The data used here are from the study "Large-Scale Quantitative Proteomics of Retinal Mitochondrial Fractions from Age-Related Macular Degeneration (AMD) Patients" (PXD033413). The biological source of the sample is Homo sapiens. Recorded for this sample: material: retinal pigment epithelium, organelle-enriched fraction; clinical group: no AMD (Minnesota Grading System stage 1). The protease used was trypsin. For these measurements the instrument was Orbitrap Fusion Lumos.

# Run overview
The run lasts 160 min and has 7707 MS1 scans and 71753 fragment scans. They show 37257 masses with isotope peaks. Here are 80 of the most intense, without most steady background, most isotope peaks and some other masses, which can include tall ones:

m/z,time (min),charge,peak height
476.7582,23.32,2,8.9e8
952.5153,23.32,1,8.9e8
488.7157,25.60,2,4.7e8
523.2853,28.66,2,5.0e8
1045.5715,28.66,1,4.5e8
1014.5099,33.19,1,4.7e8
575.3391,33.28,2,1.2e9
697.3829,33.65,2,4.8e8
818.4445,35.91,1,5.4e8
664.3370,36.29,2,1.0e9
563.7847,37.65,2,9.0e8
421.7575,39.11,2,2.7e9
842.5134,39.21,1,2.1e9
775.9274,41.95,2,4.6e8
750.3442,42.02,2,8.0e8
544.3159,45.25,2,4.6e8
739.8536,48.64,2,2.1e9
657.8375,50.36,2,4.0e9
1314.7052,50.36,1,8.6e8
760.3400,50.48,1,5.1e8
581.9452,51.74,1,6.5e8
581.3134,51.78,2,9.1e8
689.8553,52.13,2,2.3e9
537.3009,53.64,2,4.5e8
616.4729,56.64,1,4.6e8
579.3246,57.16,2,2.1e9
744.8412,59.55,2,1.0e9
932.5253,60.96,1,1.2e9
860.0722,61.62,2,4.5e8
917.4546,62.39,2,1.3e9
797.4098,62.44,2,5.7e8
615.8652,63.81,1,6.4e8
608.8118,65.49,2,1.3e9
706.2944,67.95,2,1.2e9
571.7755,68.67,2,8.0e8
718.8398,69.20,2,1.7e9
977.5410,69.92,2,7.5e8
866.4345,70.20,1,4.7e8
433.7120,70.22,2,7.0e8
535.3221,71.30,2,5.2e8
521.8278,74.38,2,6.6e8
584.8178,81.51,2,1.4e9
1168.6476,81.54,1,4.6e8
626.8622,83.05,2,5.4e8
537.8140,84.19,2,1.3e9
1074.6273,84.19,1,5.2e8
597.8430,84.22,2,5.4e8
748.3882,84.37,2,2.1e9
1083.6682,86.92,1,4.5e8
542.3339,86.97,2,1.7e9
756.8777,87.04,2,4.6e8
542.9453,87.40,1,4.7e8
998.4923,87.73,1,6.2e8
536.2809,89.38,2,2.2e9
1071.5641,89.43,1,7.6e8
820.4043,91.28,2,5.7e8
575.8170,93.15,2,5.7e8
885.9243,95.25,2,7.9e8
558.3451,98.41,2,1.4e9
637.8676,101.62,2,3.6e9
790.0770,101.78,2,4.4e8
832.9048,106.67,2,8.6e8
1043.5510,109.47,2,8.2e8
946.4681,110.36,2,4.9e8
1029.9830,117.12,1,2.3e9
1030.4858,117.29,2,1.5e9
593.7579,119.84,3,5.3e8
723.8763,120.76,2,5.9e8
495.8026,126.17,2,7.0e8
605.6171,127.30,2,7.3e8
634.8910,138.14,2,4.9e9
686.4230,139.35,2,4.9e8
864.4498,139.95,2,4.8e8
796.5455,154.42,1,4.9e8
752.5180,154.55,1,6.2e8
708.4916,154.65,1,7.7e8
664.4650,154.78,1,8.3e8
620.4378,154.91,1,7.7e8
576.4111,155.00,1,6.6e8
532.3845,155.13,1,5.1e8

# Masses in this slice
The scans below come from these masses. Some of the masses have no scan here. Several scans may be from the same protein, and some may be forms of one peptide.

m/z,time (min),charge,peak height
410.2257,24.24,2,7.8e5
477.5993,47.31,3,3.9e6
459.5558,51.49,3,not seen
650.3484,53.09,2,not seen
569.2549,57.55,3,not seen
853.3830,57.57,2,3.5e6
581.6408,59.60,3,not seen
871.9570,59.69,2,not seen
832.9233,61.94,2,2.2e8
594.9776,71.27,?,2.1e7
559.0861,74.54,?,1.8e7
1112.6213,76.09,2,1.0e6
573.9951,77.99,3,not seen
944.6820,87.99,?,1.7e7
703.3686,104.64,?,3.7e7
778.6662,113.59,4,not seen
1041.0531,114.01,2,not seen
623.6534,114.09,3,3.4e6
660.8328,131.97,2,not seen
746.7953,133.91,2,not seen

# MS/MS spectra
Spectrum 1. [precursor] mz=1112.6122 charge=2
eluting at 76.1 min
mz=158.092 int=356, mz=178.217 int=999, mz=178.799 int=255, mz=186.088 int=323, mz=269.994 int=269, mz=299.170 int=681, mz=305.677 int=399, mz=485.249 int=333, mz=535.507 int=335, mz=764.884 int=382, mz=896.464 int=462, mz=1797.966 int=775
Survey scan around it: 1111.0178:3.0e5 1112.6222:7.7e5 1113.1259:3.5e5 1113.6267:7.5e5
Marked peaks: 896.464 y7, 1797.966 y15, 186.088 b2, 299.170 b3, 158.092 a2
Putative IDs:
  NAIKPVLIHLDNHSLWEPK (0.60)
  something unlisted (0.40)
From: Protein EFR3 homolog B (EFR3B, Q9Y2G0), if the peptide is right

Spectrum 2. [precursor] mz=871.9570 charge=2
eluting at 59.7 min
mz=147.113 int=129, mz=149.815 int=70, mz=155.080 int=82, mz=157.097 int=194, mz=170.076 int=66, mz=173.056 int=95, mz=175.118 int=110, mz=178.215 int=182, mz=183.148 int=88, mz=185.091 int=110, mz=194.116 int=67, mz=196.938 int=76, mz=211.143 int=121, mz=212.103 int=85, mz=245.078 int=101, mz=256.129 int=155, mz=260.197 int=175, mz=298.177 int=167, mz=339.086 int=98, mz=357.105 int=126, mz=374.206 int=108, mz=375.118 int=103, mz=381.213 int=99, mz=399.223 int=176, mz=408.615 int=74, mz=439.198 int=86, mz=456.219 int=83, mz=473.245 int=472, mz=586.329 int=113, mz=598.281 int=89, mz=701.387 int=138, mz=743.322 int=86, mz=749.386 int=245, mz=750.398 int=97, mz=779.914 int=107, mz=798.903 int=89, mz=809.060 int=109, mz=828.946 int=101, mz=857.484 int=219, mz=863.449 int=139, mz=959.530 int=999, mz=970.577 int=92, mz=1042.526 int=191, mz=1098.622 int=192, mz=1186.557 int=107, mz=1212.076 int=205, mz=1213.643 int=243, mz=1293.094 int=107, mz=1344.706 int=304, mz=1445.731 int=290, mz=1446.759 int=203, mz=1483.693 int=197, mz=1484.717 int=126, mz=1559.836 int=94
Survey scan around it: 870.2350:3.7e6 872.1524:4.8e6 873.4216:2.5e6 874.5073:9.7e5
Marked peaks: 147.113 y1, 260.197 y2, 701.387 y6, 857.484 y7, 970.577 y8, 1098.622 y9, 1213.643 y10, 1344.706 y11, 1445.731 y12, 779.914 y13²⁺, 185.091 b2, 298.177 b3, 399.223 b4, 1042.526 b9, 1483.693 b13, 798.903 b14²⁺, 586.329 y5-H2O, 381.213 b4-H2O, 157.097 a2, 863.449 precursor-NH3²⁺, 183.148 internal-PL-CO, 211.143 internal-PL, 212.103 internal-PN
Putative IDs:
  SPLTMDQIRPNTELK (0.99)
From: Ubiquitin conjugation factor E4 A (UBE4A, Q14139)

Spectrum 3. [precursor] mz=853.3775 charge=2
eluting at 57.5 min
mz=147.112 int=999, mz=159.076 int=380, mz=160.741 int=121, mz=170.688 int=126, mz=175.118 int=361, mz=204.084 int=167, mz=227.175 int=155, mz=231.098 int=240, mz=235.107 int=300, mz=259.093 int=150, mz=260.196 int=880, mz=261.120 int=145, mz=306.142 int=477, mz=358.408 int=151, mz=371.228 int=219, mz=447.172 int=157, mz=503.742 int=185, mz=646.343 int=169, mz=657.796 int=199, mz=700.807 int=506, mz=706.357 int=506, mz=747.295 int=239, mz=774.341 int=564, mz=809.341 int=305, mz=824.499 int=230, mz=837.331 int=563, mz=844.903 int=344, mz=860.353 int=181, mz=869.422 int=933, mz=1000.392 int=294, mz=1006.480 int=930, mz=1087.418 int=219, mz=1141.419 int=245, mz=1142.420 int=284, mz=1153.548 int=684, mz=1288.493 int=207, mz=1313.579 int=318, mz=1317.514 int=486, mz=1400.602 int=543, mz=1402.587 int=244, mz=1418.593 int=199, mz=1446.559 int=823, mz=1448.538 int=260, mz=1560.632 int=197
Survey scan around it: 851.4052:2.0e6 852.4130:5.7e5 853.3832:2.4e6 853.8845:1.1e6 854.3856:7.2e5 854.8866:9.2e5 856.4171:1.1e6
Marked peaks: 147.112 y1, 260.196 y2, 706.357 y6, 869.422 y7, 1006.480 y8, 503.742 y8²⁺, 1153.548 y9, 1313.579 y10, 1400.602 y11, 700.807 y11²⁺, 774.341 y12²⁺, 159.076 b2, 306.142 b3, 837.331 b7, 1000.392 b8, 1087.418 b9, 1317.514 b11, 1446.559 b12, 371.228 y3-H2O, 809.341 a7, 231.098 internal-TE, 235.107 internal-FS, 259.093 internal-EE, 447.172 internal-STEE
Putative IDs:
  SAFSC[Carbamidomethyl]FHYSTEEIK (0.99)
From: Mitochondrial intermembrane space import and assembly protein 40 (CHCHD4, Q8N4Q1)

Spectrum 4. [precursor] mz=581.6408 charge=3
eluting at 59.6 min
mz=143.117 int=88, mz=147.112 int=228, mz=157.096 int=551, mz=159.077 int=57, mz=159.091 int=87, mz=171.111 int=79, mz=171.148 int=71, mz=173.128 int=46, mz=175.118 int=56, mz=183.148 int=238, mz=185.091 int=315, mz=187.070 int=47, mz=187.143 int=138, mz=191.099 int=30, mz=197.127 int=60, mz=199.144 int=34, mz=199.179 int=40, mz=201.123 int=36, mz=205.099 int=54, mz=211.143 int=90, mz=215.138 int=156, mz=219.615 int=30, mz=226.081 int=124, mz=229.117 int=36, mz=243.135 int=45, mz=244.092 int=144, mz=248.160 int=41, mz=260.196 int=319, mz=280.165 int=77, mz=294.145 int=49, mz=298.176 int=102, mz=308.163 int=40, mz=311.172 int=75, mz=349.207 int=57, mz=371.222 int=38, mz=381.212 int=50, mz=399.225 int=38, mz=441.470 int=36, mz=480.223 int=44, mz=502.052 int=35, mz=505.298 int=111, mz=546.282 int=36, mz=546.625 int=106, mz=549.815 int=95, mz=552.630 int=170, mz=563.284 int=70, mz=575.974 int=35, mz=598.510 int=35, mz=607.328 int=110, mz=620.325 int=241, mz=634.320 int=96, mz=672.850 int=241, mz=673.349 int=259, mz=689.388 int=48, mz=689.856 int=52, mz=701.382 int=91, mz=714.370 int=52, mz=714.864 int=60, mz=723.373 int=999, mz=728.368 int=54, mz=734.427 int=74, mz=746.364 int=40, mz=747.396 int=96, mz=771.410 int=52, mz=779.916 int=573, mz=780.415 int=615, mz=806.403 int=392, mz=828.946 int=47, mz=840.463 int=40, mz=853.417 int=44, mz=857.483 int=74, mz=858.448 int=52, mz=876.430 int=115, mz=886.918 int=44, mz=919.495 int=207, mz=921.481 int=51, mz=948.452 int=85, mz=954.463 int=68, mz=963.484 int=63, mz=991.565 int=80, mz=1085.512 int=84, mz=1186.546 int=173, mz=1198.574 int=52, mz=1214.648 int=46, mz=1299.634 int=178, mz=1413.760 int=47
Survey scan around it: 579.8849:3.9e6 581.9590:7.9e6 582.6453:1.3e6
Same neutral mass as scan 2, in a different charge state and at about the same time. The peaks in common include scan 2's b2, b3, b4, y1, y2, y6, y7 and y13²⁺.
Marked peaks: 147.112 y1, 260.196 y2, 701.382 y6, 857.483 y7, 549.815 y9²⁺, 607.328 y10²⁺, 672.850 y11²⁺, 723.373 y12²⁺, 779.916 y13²⁺, 552.630 y14³⁺, 185.091 b2, 298.176 b3, 399.225 b4, 840.463 y7-NH3, 714.370 y12-H2O²⁺, 714.864 y12-NH3²⁺, 280.165 b3-H2O, 381.212 b4-H2O, 157.096 a2, 183.148 internal-PL-CO, 187.143 internal-LT-CO, 197.127 internal-LT-H2O, 211.143 internal-PL, 215.138 internal-LT, 243.135 internal-EL, 673.349 y11²⁺ iso1, 780.415 y13²⁺ iso1
Putative IDs:
  SPLTMDQIRPNTELK (0.99)
From: Ubiquitin conjugation factor E4 A (UBE4A, Q14139)
Probably co-isolated: ENIWDGVTTK (2+), giving 244.092 b2, 248.160 y2, 349.207 y3, 505.298 y5, 620.325 y6, 806.403 y7

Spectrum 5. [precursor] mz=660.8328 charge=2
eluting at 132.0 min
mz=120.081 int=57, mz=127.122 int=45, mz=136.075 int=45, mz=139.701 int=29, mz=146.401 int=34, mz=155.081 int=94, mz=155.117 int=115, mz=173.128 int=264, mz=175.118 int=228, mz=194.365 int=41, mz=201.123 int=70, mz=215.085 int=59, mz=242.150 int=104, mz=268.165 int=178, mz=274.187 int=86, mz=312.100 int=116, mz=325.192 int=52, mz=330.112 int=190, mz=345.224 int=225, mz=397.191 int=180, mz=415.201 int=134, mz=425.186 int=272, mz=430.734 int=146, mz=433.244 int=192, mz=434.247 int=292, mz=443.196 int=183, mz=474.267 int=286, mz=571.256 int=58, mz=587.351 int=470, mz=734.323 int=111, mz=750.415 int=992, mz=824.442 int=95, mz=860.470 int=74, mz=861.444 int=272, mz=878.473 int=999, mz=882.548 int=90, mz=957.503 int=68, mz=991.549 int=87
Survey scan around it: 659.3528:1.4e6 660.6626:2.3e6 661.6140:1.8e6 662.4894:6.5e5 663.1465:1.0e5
Marked peaks: 175.118 y1, 274.187 y2, 345.224 y3, 474.267 y4, 587.351 y5, 750.415 y6, 878.473 y7, 991.549 y8, 330.112 b3, 443.196 b4, 571.256 b5, 734.323 b6, 860.470 y7-H2O, 861.444 y7-NH3, 430.734 y7-H2O²⁺, 312.100 b3-H2O, 425.186 b4-H2O, 215.085 a2, 415.201 a4, 173.128 internal-SI-CO, 201.123 internal-SI, 242.150 internal-IQ, 136.075 immonium Y
Putative IDs:
  C[Pyro-carbamidomethyl]VSIQYLEAVR (0.70)
  something unlisted (0.30)
From: Aminoacylase-1 (ACY1, Q03154), if the peptide is right

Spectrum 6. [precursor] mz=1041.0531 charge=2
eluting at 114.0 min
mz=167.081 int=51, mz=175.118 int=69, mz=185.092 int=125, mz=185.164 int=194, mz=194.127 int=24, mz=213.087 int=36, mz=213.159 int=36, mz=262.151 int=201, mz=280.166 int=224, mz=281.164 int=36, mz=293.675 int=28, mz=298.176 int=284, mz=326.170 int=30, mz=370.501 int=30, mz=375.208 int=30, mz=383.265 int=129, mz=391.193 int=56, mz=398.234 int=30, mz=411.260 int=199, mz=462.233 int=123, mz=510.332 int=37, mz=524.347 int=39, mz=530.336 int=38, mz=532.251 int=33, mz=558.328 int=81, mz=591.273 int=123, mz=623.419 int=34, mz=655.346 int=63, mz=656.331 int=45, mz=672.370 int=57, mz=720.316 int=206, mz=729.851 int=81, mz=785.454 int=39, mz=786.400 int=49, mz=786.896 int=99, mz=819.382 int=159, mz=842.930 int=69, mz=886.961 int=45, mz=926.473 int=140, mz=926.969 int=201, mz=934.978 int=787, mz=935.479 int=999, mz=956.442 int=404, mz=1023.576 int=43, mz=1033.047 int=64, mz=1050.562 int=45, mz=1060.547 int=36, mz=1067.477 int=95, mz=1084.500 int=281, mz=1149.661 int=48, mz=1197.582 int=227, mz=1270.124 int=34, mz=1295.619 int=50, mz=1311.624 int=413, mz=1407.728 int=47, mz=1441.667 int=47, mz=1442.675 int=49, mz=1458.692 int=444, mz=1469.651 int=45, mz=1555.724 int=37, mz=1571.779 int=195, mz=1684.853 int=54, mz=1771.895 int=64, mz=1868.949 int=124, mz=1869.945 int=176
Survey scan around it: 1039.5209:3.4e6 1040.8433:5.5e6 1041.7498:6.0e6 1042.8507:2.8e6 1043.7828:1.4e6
Marked peaks: 175.118 y1, 262.151 y2, 391.193 y3, 462.233 y4, 591.273 y5, 720.316 y6, 819.382 y7, 956.442 y8, 1084.500 y9, 1197.582 y10, 1311.624 y11, 1458.692 y12, 729.851 y12²⁺, 1571.779 y13, 786.400 y13²⁺, 1684.853 y14, 842.930 y14²⁺, 1771.895 y15, 1868.949 y16, 934.978 y16²⁺, 213.159 b2, 510.332 b5, 623.419 b6, 1067.477 y9-NH3, 1441.667 y12-NH3, 926.473 y16-NH3²⁺, 185.164 a2, 167.081 internal-PS-H2O, 185.092 internal-PS, 280.166 internal-PSL-H2O, 298.176 internal-PSL, 411.260 internal-PSLL, 558.328 internal-PSLLF, 672.370 internal-PSLLFN, 926.969 y16-NH3²⁺ iso1, 935.479 y16²⁺ iso1, 1442.675 y12-NH3 iso1, 1869.945 y16 iso1
Putative IDs:
  IVPSLLFNLQHVEEAESR (0.99)
From: Protein EFR3 homolog B (EFR3B, Q9Y2G0)

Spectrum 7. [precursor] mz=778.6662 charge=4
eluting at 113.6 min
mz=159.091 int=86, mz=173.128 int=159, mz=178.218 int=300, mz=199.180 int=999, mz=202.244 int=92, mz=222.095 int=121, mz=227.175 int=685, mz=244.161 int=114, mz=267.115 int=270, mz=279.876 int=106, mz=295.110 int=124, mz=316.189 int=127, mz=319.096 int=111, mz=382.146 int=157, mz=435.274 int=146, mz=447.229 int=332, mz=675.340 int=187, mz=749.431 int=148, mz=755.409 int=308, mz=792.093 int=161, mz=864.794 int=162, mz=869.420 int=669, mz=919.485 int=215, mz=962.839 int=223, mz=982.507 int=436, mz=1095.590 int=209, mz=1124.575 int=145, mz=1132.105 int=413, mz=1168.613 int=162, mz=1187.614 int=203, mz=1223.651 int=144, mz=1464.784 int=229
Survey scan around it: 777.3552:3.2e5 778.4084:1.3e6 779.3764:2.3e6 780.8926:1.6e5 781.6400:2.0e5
Marked peaks: 447.229 y4, 675.340 y6, 869.420 y8, 982.507 y9, 1095.590 y10, 1223.651 y11, 1464.784 y13, 1132.105 y20²⁺, 227.175 b2, 1187.614 y21-NH3²⁺, 199.180 a2, 267.115 internal-MY-CO, 295.110 internal-MY
Putative IDs:
  IIMYSIQPQHSHLVIQQLLGHLDANSR (0.90)
From: Protein EFR3 homolog B (EFR3B, Q9Y2G0)

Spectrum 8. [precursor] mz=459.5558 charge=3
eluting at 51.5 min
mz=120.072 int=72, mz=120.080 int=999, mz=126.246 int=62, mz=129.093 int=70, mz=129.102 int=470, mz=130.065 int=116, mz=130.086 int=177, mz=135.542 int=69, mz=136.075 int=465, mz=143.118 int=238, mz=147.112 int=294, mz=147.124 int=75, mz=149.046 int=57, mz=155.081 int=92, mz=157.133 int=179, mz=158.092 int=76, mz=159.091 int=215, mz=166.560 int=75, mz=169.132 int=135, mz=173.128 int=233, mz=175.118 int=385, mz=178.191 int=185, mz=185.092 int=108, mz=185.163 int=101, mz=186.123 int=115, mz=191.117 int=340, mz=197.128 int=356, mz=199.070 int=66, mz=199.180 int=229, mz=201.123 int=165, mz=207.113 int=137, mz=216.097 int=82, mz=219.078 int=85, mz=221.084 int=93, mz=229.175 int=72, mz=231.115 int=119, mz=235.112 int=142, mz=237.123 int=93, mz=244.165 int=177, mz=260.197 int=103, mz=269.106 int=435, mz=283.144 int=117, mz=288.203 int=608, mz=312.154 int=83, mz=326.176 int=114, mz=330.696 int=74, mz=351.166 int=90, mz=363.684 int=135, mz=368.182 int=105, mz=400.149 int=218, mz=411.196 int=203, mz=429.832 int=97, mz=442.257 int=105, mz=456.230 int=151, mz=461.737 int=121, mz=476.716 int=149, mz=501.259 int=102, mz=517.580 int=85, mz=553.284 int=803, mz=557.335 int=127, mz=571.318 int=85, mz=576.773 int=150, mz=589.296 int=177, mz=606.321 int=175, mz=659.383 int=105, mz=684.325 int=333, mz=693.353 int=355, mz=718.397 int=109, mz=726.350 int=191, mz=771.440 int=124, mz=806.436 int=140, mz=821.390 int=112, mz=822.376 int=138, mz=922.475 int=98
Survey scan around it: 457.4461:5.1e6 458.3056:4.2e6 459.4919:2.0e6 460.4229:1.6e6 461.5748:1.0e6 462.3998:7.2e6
Marked peaks: 175.118 y1, 456.230 y4, 553.284 y5, 684.325 y6, 821.390 y7, 411.196 y7²⁺, 476.716 y8²⁺, 351.166 y9³⁺, 576.773 y10²⁺, 326.176 b3, 158.092 y1-NH3, 207.113 b2-H2O, 197.128 a2, 400.149 internal-MHM
Putative IDs:
  [Gln->pyro-Glu]-QLTVMHMPGHSR (0.99)
From: Acyl-coenzyme A thioesterase MBLAC2 (MBLAC2, Q68D91)

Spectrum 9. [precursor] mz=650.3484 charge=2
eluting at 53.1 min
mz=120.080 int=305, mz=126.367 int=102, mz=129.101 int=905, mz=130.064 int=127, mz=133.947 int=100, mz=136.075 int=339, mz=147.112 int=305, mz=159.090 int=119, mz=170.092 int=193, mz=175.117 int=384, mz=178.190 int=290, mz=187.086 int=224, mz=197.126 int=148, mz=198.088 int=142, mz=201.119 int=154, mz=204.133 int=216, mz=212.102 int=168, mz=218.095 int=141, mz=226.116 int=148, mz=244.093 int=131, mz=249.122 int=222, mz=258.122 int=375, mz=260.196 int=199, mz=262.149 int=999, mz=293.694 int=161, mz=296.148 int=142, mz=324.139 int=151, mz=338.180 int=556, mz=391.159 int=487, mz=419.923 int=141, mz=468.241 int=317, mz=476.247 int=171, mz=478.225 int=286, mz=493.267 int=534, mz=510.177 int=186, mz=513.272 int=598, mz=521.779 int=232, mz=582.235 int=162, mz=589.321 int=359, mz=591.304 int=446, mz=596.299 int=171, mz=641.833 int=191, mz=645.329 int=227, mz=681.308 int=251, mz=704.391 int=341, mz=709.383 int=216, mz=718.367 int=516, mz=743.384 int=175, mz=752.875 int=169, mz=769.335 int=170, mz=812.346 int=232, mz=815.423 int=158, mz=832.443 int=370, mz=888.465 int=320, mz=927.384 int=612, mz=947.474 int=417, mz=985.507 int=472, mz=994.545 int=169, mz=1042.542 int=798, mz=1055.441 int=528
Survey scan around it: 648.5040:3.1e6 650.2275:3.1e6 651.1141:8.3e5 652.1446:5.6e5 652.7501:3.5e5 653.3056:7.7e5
Marked peaks: 175.117 y1, 262.149 y2, 478.225 y4, 591.304 y5, 704.391 y6, 832.443 y7, 947.474 y8, 468.241 b4, 596.299 b5, 709.383 b6, 815.423 y7-NH3, 197.126 a2, 641.833 precursor-NH3²⁺
Putative IDs:
  [Gln->pyro-Glu]-QIKDQILTDSR (0.99)
From: WASH complex subunit 5 (WASHC5, Q12768)

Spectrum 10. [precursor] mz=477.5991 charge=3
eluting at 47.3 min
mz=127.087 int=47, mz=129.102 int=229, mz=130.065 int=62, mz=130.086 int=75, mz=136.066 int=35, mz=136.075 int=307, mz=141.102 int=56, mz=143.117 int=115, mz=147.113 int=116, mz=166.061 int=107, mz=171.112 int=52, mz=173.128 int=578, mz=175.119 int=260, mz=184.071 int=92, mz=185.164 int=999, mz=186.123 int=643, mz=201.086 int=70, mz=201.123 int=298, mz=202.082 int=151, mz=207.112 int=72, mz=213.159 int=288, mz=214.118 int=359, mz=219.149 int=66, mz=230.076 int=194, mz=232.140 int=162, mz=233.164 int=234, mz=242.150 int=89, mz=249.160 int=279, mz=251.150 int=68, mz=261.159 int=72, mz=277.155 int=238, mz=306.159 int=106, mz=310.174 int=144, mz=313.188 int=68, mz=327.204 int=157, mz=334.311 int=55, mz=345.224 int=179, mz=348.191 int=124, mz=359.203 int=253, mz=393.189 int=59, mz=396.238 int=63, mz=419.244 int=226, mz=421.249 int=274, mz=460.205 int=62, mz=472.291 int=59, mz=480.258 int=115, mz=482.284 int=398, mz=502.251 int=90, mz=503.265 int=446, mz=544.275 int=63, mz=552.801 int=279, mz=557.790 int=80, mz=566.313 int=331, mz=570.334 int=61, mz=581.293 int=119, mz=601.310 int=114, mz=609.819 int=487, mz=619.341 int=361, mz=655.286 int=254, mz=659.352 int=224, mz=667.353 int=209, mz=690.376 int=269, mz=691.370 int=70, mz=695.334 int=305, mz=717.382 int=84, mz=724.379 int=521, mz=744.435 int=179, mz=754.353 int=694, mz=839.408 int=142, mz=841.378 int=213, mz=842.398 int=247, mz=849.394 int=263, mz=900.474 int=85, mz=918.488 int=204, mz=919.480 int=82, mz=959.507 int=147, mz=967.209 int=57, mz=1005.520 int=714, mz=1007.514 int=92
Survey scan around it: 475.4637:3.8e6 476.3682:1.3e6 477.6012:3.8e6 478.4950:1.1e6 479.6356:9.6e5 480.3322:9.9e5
Marked peaks: 175.119 y1, 232.140 y2, 345.224 y3, 482.284 y4, 619.341 y5, 310.174 y5²⁺, 690.376 y6, 918.488 y8, 1005.520 y9, 503.265 y9²⁺, 552.801 y10²⁺, 609.819 y11²⁺, 659.352 y12²⁺, 213.159 b2, 327.204 b3, 900.474 y8-H2O, 601.310 y11-NH3²⁺, 724.379 b7-NH3, 185.164 a2, 313.188 internal-VNV
Putative IDs:
  IVNVSS[Formyl]LAHHLGR (0.85)
  something unlisted (0.15)
From: Retinol dehydrogenase 11 (RDH11, Q8TC12)

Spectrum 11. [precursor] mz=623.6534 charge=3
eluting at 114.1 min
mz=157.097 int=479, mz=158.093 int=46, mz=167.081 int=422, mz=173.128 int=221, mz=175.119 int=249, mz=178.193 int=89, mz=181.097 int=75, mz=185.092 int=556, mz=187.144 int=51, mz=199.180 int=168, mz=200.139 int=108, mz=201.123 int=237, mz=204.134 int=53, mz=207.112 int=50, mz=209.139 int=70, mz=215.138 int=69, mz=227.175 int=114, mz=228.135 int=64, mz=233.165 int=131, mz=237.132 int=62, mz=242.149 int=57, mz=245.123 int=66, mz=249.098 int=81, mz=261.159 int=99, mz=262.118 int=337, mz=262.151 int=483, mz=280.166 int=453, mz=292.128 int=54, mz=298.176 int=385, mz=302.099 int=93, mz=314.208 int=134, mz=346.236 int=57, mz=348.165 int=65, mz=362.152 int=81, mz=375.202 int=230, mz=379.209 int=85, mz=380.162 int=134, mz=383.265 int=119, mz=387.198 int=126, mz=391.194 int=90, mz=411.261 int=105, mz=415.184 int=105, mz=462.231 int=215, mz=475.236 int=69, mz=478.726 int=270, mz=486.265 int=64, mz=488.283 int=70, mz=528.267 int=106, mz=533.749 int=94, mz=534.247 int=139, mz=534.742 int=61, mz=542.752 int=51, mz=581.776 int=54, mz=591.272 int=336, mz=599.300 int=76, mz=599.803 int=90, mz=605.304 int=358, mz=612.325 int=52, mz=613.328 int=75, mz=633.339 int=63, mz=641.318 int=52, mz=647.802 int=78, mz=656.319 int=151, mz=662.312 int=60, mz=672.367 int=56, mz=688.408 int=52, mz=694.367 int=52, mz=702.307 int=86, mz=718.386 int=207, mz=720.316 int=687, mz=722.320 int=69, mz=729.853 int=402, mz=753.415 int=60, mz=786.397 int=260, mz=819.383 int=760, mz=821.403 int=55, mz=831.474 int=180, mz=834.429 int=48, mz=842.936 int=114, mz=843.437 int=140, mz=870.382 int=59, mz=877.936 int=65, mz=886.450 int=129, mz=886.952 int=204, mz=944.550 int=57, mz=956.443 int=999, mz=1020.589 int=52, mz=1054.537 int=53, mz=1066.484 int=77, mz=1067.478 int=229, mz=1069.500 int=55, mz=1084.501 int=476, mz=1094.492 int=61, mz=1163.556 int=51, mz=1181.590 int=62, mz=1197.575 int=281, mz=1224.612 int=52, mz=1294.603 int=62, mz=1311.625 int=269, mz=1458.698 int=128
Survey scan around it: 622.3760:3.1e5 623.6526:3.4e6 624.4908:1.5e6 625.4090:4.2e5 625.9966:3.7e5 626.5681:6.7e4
Relative to scan 6, this peptide measures about 212.15 Da lighter. Recurring here: that scan's y8, y9, y10, y11, y12, y12²⁺, y13²⁺ and y14²⁺. Moved by the same mass: that scan's b5 to 298.176 (b3 here), b6 to 411.261 (b4 here).
Marked peaks: 175.119 y1, 262.151 y2, 391.194 y3, 462.231 y4, 591.272 y5, 720.316 y6, 819.383 y7, 956.443 y8, 478.726 y8²⁺, 1084.501 y9, 542.752 y9²⁺, 1197.575 y10, 599.300 y10²⁺, 1311.625 y11, 656.319 y11²⁺, 1458.698 y12, 729.853 y12²⁺, 786.397 y13²⁺, 842.936 y14²⁺, 886.450 y15²⁺, 185.092 b2, 298.176 b3, 411.261 b4, 672.367 b6, 158.093 y1-NH3, 245.123 y2-NH3, 702.307 y6-H2O, 1066.484 y9-H2O, 1067.478 y9-NH3, 533.749 y9-H2O²⁺, 534.247 y9-NH3²⁺, 1294.603 y11-NH3, 647.802 y11-NH3²⁺, 834.429 y14-NH3²⁺, 877.936 y15-NH3²⁺, 167.081 b2-H2O, 280.166 b3-H2O, 157.097 a2, 383.265 a4, 173.128 internal-SL-CO, 199.180 internal-LL-CO, 200.139 internal-NL-CO, 201.123 internal-SL, 209.139 internal-HV-CO, 227.175 internal-LL, 228.135 internal-NL, 233.165 internal-LF-CO, 237.132 internal-HV, 242.149 internal-LQ, 261.159 internal-LF, 262.118 internal-FN, 314.208 internal-SLL, 375.202 internal-LFN, 379.209 internal-LQH, 488.283 internal-LLFN, 599.803 y10²⁺ iso1, 843.437 y14²⁺ iso1, 886.952 y15²⁺ iso1
Putative IDs:
  PSLLFNLQHVEEAESR (0.99)
From: Protein EFR3 homolog B (EFR3B, Q9Y2G0)

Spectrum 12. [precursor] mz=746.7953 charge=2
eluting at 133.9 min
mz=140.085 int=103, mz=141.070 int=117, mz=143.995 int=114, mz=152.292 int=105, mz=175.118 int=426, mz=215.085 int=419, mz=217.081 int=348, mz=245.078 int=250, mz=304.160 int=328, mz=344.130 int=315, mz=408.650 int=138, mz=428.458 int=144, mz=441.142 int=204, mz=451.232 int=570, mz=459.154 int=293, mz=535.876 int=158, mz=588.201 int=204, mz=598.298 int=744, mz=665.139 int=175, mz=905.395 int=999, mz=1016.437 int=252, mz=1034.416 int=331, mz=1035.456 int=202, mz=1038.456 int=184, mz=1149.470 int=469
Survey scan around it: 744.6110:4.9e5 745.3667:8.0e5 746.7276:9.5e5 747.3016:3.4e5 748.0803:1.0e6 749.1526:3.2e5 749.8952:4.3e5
Marked peaks: 175.118 y1, 304.160 y2, 451.232 y3, 598.298 y4, 905.395 y6, 1149.470 y8, 344.130 b3, 459.154 b4, 588.201 b5, 1016.437 y7-H2O, 441.142 b4-H2O, 215.085 a2, 217.081 internal-TD, 245.078 internal-DE
Putative IDs:
  C[Pyro-carbamidomethyl]VTDEC[Carbamidomethyl]FFFER (0.70)
  something unlisted (0.30)
From: Fibroblast growth factor 2 (FGF2, P09038), if the peptide is right

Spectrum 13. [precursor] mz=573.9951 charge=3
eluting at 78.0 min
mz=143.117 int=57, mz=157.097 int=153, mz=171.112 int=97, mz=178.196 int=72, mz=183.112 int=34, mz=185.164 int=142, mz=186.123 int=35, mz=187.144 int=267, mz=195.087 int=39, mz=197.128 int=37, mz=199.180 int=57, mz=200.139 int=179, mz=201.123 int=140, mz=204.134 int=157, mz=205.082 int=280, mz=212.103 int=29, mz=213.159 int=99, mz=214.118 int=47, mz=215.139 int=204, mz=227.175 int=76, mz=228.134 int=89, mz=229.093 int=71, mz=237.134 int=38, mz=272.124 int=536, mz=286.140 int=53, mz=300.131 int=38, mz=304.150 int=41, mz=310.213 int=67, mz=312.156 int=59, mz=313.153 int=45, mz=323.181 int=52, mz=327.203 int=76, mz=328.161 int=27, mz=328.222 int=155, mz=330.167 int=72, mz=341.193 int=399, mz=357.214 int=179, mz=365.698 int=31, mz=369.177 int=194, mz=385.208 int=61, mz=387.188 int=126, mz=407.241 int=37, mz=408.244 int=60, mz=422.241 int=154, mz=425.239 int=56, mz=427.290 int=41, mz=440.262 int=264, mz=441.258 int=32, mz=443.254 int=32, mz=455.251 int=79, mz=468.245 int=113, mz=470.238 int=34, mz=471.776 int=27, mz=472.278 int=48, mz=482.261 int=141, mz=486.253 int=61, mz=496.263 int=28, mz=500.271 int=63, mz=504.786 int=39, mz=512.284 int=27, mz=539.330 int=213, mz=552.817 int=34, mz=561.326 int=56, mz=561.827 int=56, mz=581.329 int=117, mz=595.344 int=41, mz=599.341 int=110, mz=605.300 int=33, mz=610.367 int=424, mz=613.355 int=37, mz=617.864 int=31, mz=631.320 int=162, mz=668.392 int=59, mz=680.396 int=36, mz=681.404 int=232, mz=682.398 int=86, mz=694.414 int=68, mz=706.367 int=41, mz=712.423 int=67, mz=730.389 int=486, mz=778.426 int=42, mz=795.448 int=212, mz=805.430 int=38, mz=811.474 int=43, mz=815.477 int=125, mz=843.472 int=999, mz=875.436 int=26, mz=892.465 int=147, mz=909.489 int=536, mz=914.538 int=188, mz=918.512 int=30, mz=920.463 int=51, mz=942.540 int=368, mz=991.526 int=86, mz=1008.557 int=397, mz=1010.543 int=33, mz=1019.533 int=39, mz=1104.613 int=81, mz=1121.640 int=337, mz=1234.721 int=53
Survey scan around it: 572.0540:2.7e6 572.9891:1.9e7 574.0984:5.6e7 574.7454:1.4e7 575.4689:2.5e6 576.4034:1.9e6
Marked peaks: 204.134 y2, 341.193 y3, 440.262 y4, 539.330 y5, 610.367 y6, 681.404 y7, 795.448 y8, 909.489 y9, 455.251 y9²⁺, 1008.557 y10, 504.786 y10²⁺, 1121.640 y11, 561.326 y11²⁺, 1234.721 y12, 617.864 y12²⁺, 668.392 y13²⁺, 157.097 b2, 272.124 b3, 385.208 b4, 486.253 b5, 599.341 b6, 712.423 b7, 186.123 y2-H2O, 323.181 y3-H2O, 778.426 y8-NH3, 892.465 y9-NH3, 991.526 y10-NH3, 1104.613 y11-NH3, 552.817 y11-NH3²⁺, 468.245 b5-H2O, 581.329 b6-H2O, 694.414 b7-H2O, 357.214 a4, 143.117 internal-AV-CO, 171.112 internal-AV, 185.164 internal-LV-CO, 187.144 internal-IT-CO, 195.087 internal-HG, 197.128 internal-IT-H2O, 199.180 internal-IL-CO, 213.159 internal-LV, 214.118 internal-VN, 215.139 internal-IT, 227.175 internal-IL, 229.093 internal-NN, 237.134 internal-VH, 286.140 internal-GDI, 300.131 internal-NNA, 310.213 internal-ITI-H2O, 312.156 internal-DIT-H2O, 327.203 internal-LVN, 328.161 internal-VNN, 328.222 internal-ITI, 330.167 internal-DIT, 387.188 internal-GDIT, 407.241 internal-AVVH, 427.290 internal-TILV, 561.827 y11²⁺ iso1
Putative IDs:
  VGDITILVNNAAVVHGK (0.99)
From: Short-chain dehydrogenase/reductase 3 (DHRS3, O75911)

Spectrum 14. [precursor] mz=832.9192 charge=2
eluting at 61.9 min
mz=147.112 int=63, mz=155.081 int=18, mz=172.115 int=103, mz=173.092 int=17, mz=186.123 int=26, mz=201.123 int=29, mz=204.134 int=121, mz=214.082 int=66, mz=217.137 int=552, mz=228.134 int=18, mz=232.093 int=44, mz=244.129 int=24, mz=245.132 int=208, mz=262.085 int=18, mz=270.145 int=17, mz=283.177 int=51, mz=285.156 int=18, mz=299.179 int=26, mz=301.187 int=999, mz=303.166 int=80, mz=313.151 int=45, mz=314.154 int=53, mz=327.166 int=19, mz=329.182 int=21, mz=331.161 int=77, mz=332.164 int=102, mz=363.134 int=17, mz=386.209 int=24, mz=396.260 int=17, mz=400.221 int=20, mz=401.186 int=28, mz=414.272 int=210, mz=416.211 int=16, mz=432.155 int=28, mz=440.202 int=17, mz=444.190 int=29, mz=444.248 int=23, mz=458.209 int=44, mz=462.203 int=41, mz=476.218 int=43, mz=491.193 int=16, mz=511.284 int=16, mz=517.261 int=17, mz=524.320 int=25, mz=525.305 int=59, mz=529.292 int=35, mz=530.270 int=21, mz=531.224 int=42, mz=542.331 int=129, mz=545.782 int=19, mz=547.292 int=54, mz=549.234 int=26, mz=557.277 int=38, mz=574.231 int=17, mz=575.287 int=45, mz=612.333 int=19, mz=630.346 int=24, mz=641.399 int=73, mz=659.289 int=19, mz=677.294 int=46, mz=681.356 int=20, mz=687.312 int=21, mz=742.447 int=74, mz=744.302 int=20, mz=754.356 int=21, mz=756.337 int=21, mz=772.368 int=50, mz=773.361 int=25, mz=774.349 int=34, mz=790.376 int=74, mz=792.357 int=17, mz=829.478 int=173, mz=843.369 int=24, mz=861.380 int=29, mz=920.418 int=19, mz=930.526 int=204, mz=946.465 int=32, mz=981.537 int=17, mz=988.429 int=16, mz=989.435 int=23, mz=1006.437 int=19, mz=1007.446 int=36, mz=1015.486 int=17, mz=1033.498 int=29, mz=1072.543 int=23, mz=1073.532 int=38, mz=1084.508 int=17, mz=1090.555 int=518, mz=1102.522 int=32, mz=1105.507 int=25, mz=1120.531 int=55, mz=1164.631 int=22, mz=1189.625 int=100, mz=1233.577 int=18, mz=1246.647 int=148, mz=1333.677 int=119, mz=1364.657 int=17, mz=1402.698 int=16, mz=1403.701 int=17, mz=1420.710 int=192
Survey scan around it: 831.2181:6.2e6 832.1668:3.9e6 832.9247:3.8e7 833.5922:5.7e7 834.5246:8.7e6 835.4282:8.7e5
Marked peaks: 147.112 y1, 204.134 y2, 301.187 y3, 414.272 y4, 542.331 y5, 641.399 y6, 742.447 y7, 829.478 y8, 930.526 y9, 1090.555 y10, 545.782 y10²⁺, 1189.625 y11, 1246.647 y12, 1333.677 y13, 1420.710 y14, 245.132 b2, 332.164 b3, 476.218 b5, 575.287 b6, 1364.657 b13, 186.123 y2-H2O, 283.177 y3-H2O, 396.260 y4-H2O, 525.305 y5-NH3, 1072.543 y10-H2O, 1073.532 y10-NH3, 1402.698 y14-H2O, 314.154 b3-H2O, 401.186 b4-H2O, 458.209 b5-H2O, 557.277 b6-H2O, 1006.437 b10-H2O, 1105.507 b11-H2O, 217.137 a2, 547.292 a6, 155.081 internal-PG, 201.123 internal-LS, 214.082 internal-SSG-H2O, 228.134 internal-VQ, 232.093 internal-SSG, 244.129 internal-SGV, 262.085 internal-C[Carbamidomethyl]T, 329.182 internal-TVQ, 331.161 internal-SSGV, 1403.701 y14-H2O iso1
Putative IDs:
  MLSSGVC[Carbamidomethyl]TSTVQLPGK (0.99)
From: Retinol dehydrogenase 11 (RDH11, Q8TC12)

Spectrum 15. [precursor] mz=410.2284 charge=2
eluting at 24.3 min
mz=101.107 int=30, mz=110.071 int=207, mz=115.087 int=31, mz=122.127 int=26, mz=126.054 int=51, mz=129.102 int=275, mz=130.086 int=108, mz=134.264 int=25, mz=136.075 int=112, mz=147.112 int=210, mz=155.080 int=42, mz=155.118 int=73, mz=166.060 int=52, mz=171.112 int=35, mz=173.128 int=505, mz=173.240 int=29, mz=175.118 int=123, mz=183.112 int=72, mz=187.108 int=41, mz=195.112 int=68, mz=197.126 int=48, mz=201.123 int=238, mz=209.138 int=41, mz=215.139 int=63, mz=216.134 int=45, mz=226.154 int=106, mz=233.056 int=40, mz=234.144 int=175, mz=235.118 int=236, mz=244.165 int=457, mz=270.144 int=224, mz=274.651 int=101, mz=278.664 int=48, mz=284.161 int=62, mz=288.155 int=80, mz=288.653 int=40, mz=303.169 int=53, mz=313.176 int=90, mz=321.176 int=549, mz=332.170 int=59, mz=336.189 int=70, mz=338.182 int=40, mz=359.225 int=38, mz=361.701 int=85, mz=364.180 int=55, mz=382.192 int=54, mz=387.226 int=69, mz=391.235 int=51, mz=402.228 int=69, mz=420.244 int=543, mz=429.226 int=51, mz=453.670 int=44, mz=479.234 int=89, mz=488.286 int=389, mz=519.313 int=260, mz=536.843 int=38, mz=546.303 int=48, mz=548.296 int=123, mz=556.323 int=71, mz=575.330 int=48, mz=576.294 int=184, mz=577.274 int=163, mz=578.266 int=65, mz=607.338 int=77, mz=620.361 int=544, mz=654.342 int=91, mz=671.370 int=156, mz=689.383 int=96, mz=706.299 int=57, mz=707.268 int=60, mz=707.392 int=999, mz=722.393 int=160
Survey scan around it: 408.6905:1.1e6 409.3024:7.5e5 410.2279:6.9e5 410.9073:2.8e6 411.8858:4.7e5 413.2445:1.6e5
Marked peaks: 147.112 y1, 244.165 y2, 391.235 y3, 488.286 y4, 313.176 y5²⁺, 722.393 y6, 361.701 y6²⁺, 195.112 b2, 332.170 b3, 429.226 b4, 576.294 b5, 288.653 b5²⁺, 129.102 y1-H2O, 130.086 y1-NH3, 226.154 y2-H2O, 548.296 a5, 101.107 immonium K, 110.071 immonium H
Putative IDs:
  PPHPFPK (0.99)
From: H(+)/Cl(-) exchange transporter 7 (CLCN7, P51798)

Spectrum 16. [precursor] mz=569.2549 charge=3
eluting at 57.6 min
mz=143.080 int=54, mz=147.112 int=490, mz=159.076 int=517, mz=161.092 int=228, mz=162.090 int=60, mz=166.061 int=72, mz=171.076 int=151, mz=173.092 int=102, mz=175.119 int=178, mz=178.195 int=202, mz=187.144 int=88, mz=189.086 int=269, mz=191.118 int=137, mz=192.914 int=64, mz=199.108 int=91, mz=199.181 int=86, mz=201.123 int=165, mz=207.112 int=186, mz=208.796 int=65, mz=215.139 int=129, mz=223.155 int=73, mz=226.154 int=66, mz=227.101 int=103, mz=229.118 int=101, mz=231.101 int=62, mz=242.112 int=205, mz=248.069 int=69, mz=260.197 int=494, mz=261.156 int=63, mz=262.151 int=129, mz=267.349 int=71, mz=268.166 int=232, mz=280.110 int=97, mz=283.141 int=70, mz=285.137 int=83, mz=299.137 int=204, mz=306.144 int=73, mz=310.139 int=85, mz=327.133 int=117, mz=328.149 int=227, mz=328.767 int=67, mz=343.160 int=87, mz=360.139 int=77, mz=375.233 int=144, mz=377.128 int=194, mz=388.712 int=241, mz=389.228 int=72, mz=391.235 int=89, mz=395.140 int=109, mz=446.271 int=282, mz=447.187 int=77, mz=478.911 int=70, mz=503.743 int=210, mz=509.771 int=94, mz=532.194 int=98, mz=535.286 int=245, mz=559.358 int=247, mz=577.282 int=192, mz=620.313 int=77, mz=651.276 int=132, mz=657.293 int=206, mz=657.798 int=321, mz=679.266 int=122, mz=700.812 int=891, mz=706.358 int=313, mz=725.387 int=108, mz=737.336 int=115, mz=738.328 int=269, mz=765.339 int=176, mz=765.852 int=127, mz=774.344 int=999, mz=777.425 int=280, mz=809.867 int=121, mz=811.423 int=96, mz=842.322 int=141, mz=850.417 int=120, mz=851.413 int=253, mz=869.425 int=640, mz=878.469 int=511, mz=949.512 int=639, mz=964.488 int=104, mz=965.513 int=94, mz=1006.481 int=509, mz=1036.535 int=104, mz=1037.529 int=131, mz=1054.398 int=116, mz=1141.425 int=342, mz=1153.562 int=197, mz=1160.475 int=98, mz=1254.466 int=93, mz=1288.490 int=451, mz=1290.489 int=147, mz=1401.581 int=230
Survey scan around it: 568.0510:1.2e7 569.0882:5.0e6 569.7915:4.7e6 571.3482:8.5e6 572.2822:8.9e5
Same neutral mass as scan 3, in a different charge state and at about the same time. Shared peaks include that scan's y2, y6, y7, y8, y8²⁺, y9, y11²⁺ and y12²⁺.
Marked peaks: 147.112 y1, 260.197 y2, 706.358 y6, 869.425 y7, 1006.481 y8, 503.743 y8²⁺, 1153.562 y9, 577.282 y9²⁺, 657.293 y10²⁺, 700.812 y11²⁺, 774.344 y12²⁺, 809.867 y13²⁺, 159.076 b2, 306.144 b3, 851.413 y7-H2O, 765.339 y12-H2O²⁺, 360.139 internal-TEE, 377.128 internal-FSC[Carbamidomethyl]-H2O, 395.140 internal-FSC[Carbamidomethyl], 532.194 internal-SC[Carbamidomethyl]FH, 657.798 y10²⁺ iso1
Putative IDs:
  SAFSC[Carbamidomethyl]FHYSTEEIK (0.99)
From: Mitochondrial intermembrane space import and assembly protein 40 (CHCHD4, Q8N4Q1)

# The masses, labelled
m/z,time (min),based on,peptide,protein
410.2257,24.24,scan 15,PPHPFPK,CLCN7
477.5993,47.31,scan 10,IVNVSS[Formyl]LAHHLGR,RDH11
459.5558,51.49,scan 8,[Gln->pyro-Glu]-QLTVMHMPGHSR,MBLAC2
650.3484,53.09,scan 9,[Gln->pyro-Glu]-QIKDQILTDSR,WASHC5
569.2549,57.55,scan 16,SAFSC[Carbamidomethyl]FHYSTEEIK,CHCHD4
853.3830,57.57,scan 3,SAFSC[Carbamidomethyl]FHYSTEEIK,CHCHD4
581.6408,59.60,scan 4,SPLTMDQIRPNTELK,UBE4A
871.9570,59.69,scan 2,SPLTMDQIRPNTELK,UBE4A
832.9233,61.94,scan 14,MLSSGVC[Carbamidomethyl]TSTVQLPGK,RDH11
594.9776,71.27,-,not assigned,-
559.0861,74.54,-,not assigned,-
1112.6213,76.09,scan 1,NAIKPVLIHLDNHSLWEPK (uncertain),"EFR3B, if the peptide is right"
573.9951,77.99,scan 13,VGDITILVNNAAVVHGK,DHRS3
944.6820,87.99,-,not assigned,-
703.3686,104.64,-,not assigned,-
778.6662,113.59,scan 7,IIMYSIQPQHSHLVIQQLLGHLDANSR,EFR3B
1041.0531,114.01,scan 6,IVPSLLFNLQHVEEAESR,EFR3B
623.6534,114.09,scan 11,PSLLFNLQHVEEAESR,EFR3B
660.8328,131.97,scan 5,C[Pyro-carbamidomethyl]VSIQYLEAVR (uncertain),"ACY1, if the peptide is right"
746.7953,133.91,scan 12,C[Pyro-carbamidomethyl]VTDEC[Carbamidomethyl]FFFER (uncertain),"FGF2, if the peptide is right"

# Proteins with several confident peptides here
- Scans 6, 7 and 11: 3 peptides of Protein EFR3 homolog B (EFR3B, Q9Y2G0). These scans cover residues 196-213 and 277-303 of its 817 residues. Scan 1 may belong here too.
- Scans 10 and 14: 2 peptides of Retinol dehydrogenase 11 (RDH11, Q8TC12). These scans cover residues 27-42 and 172-184 of its 318 residues.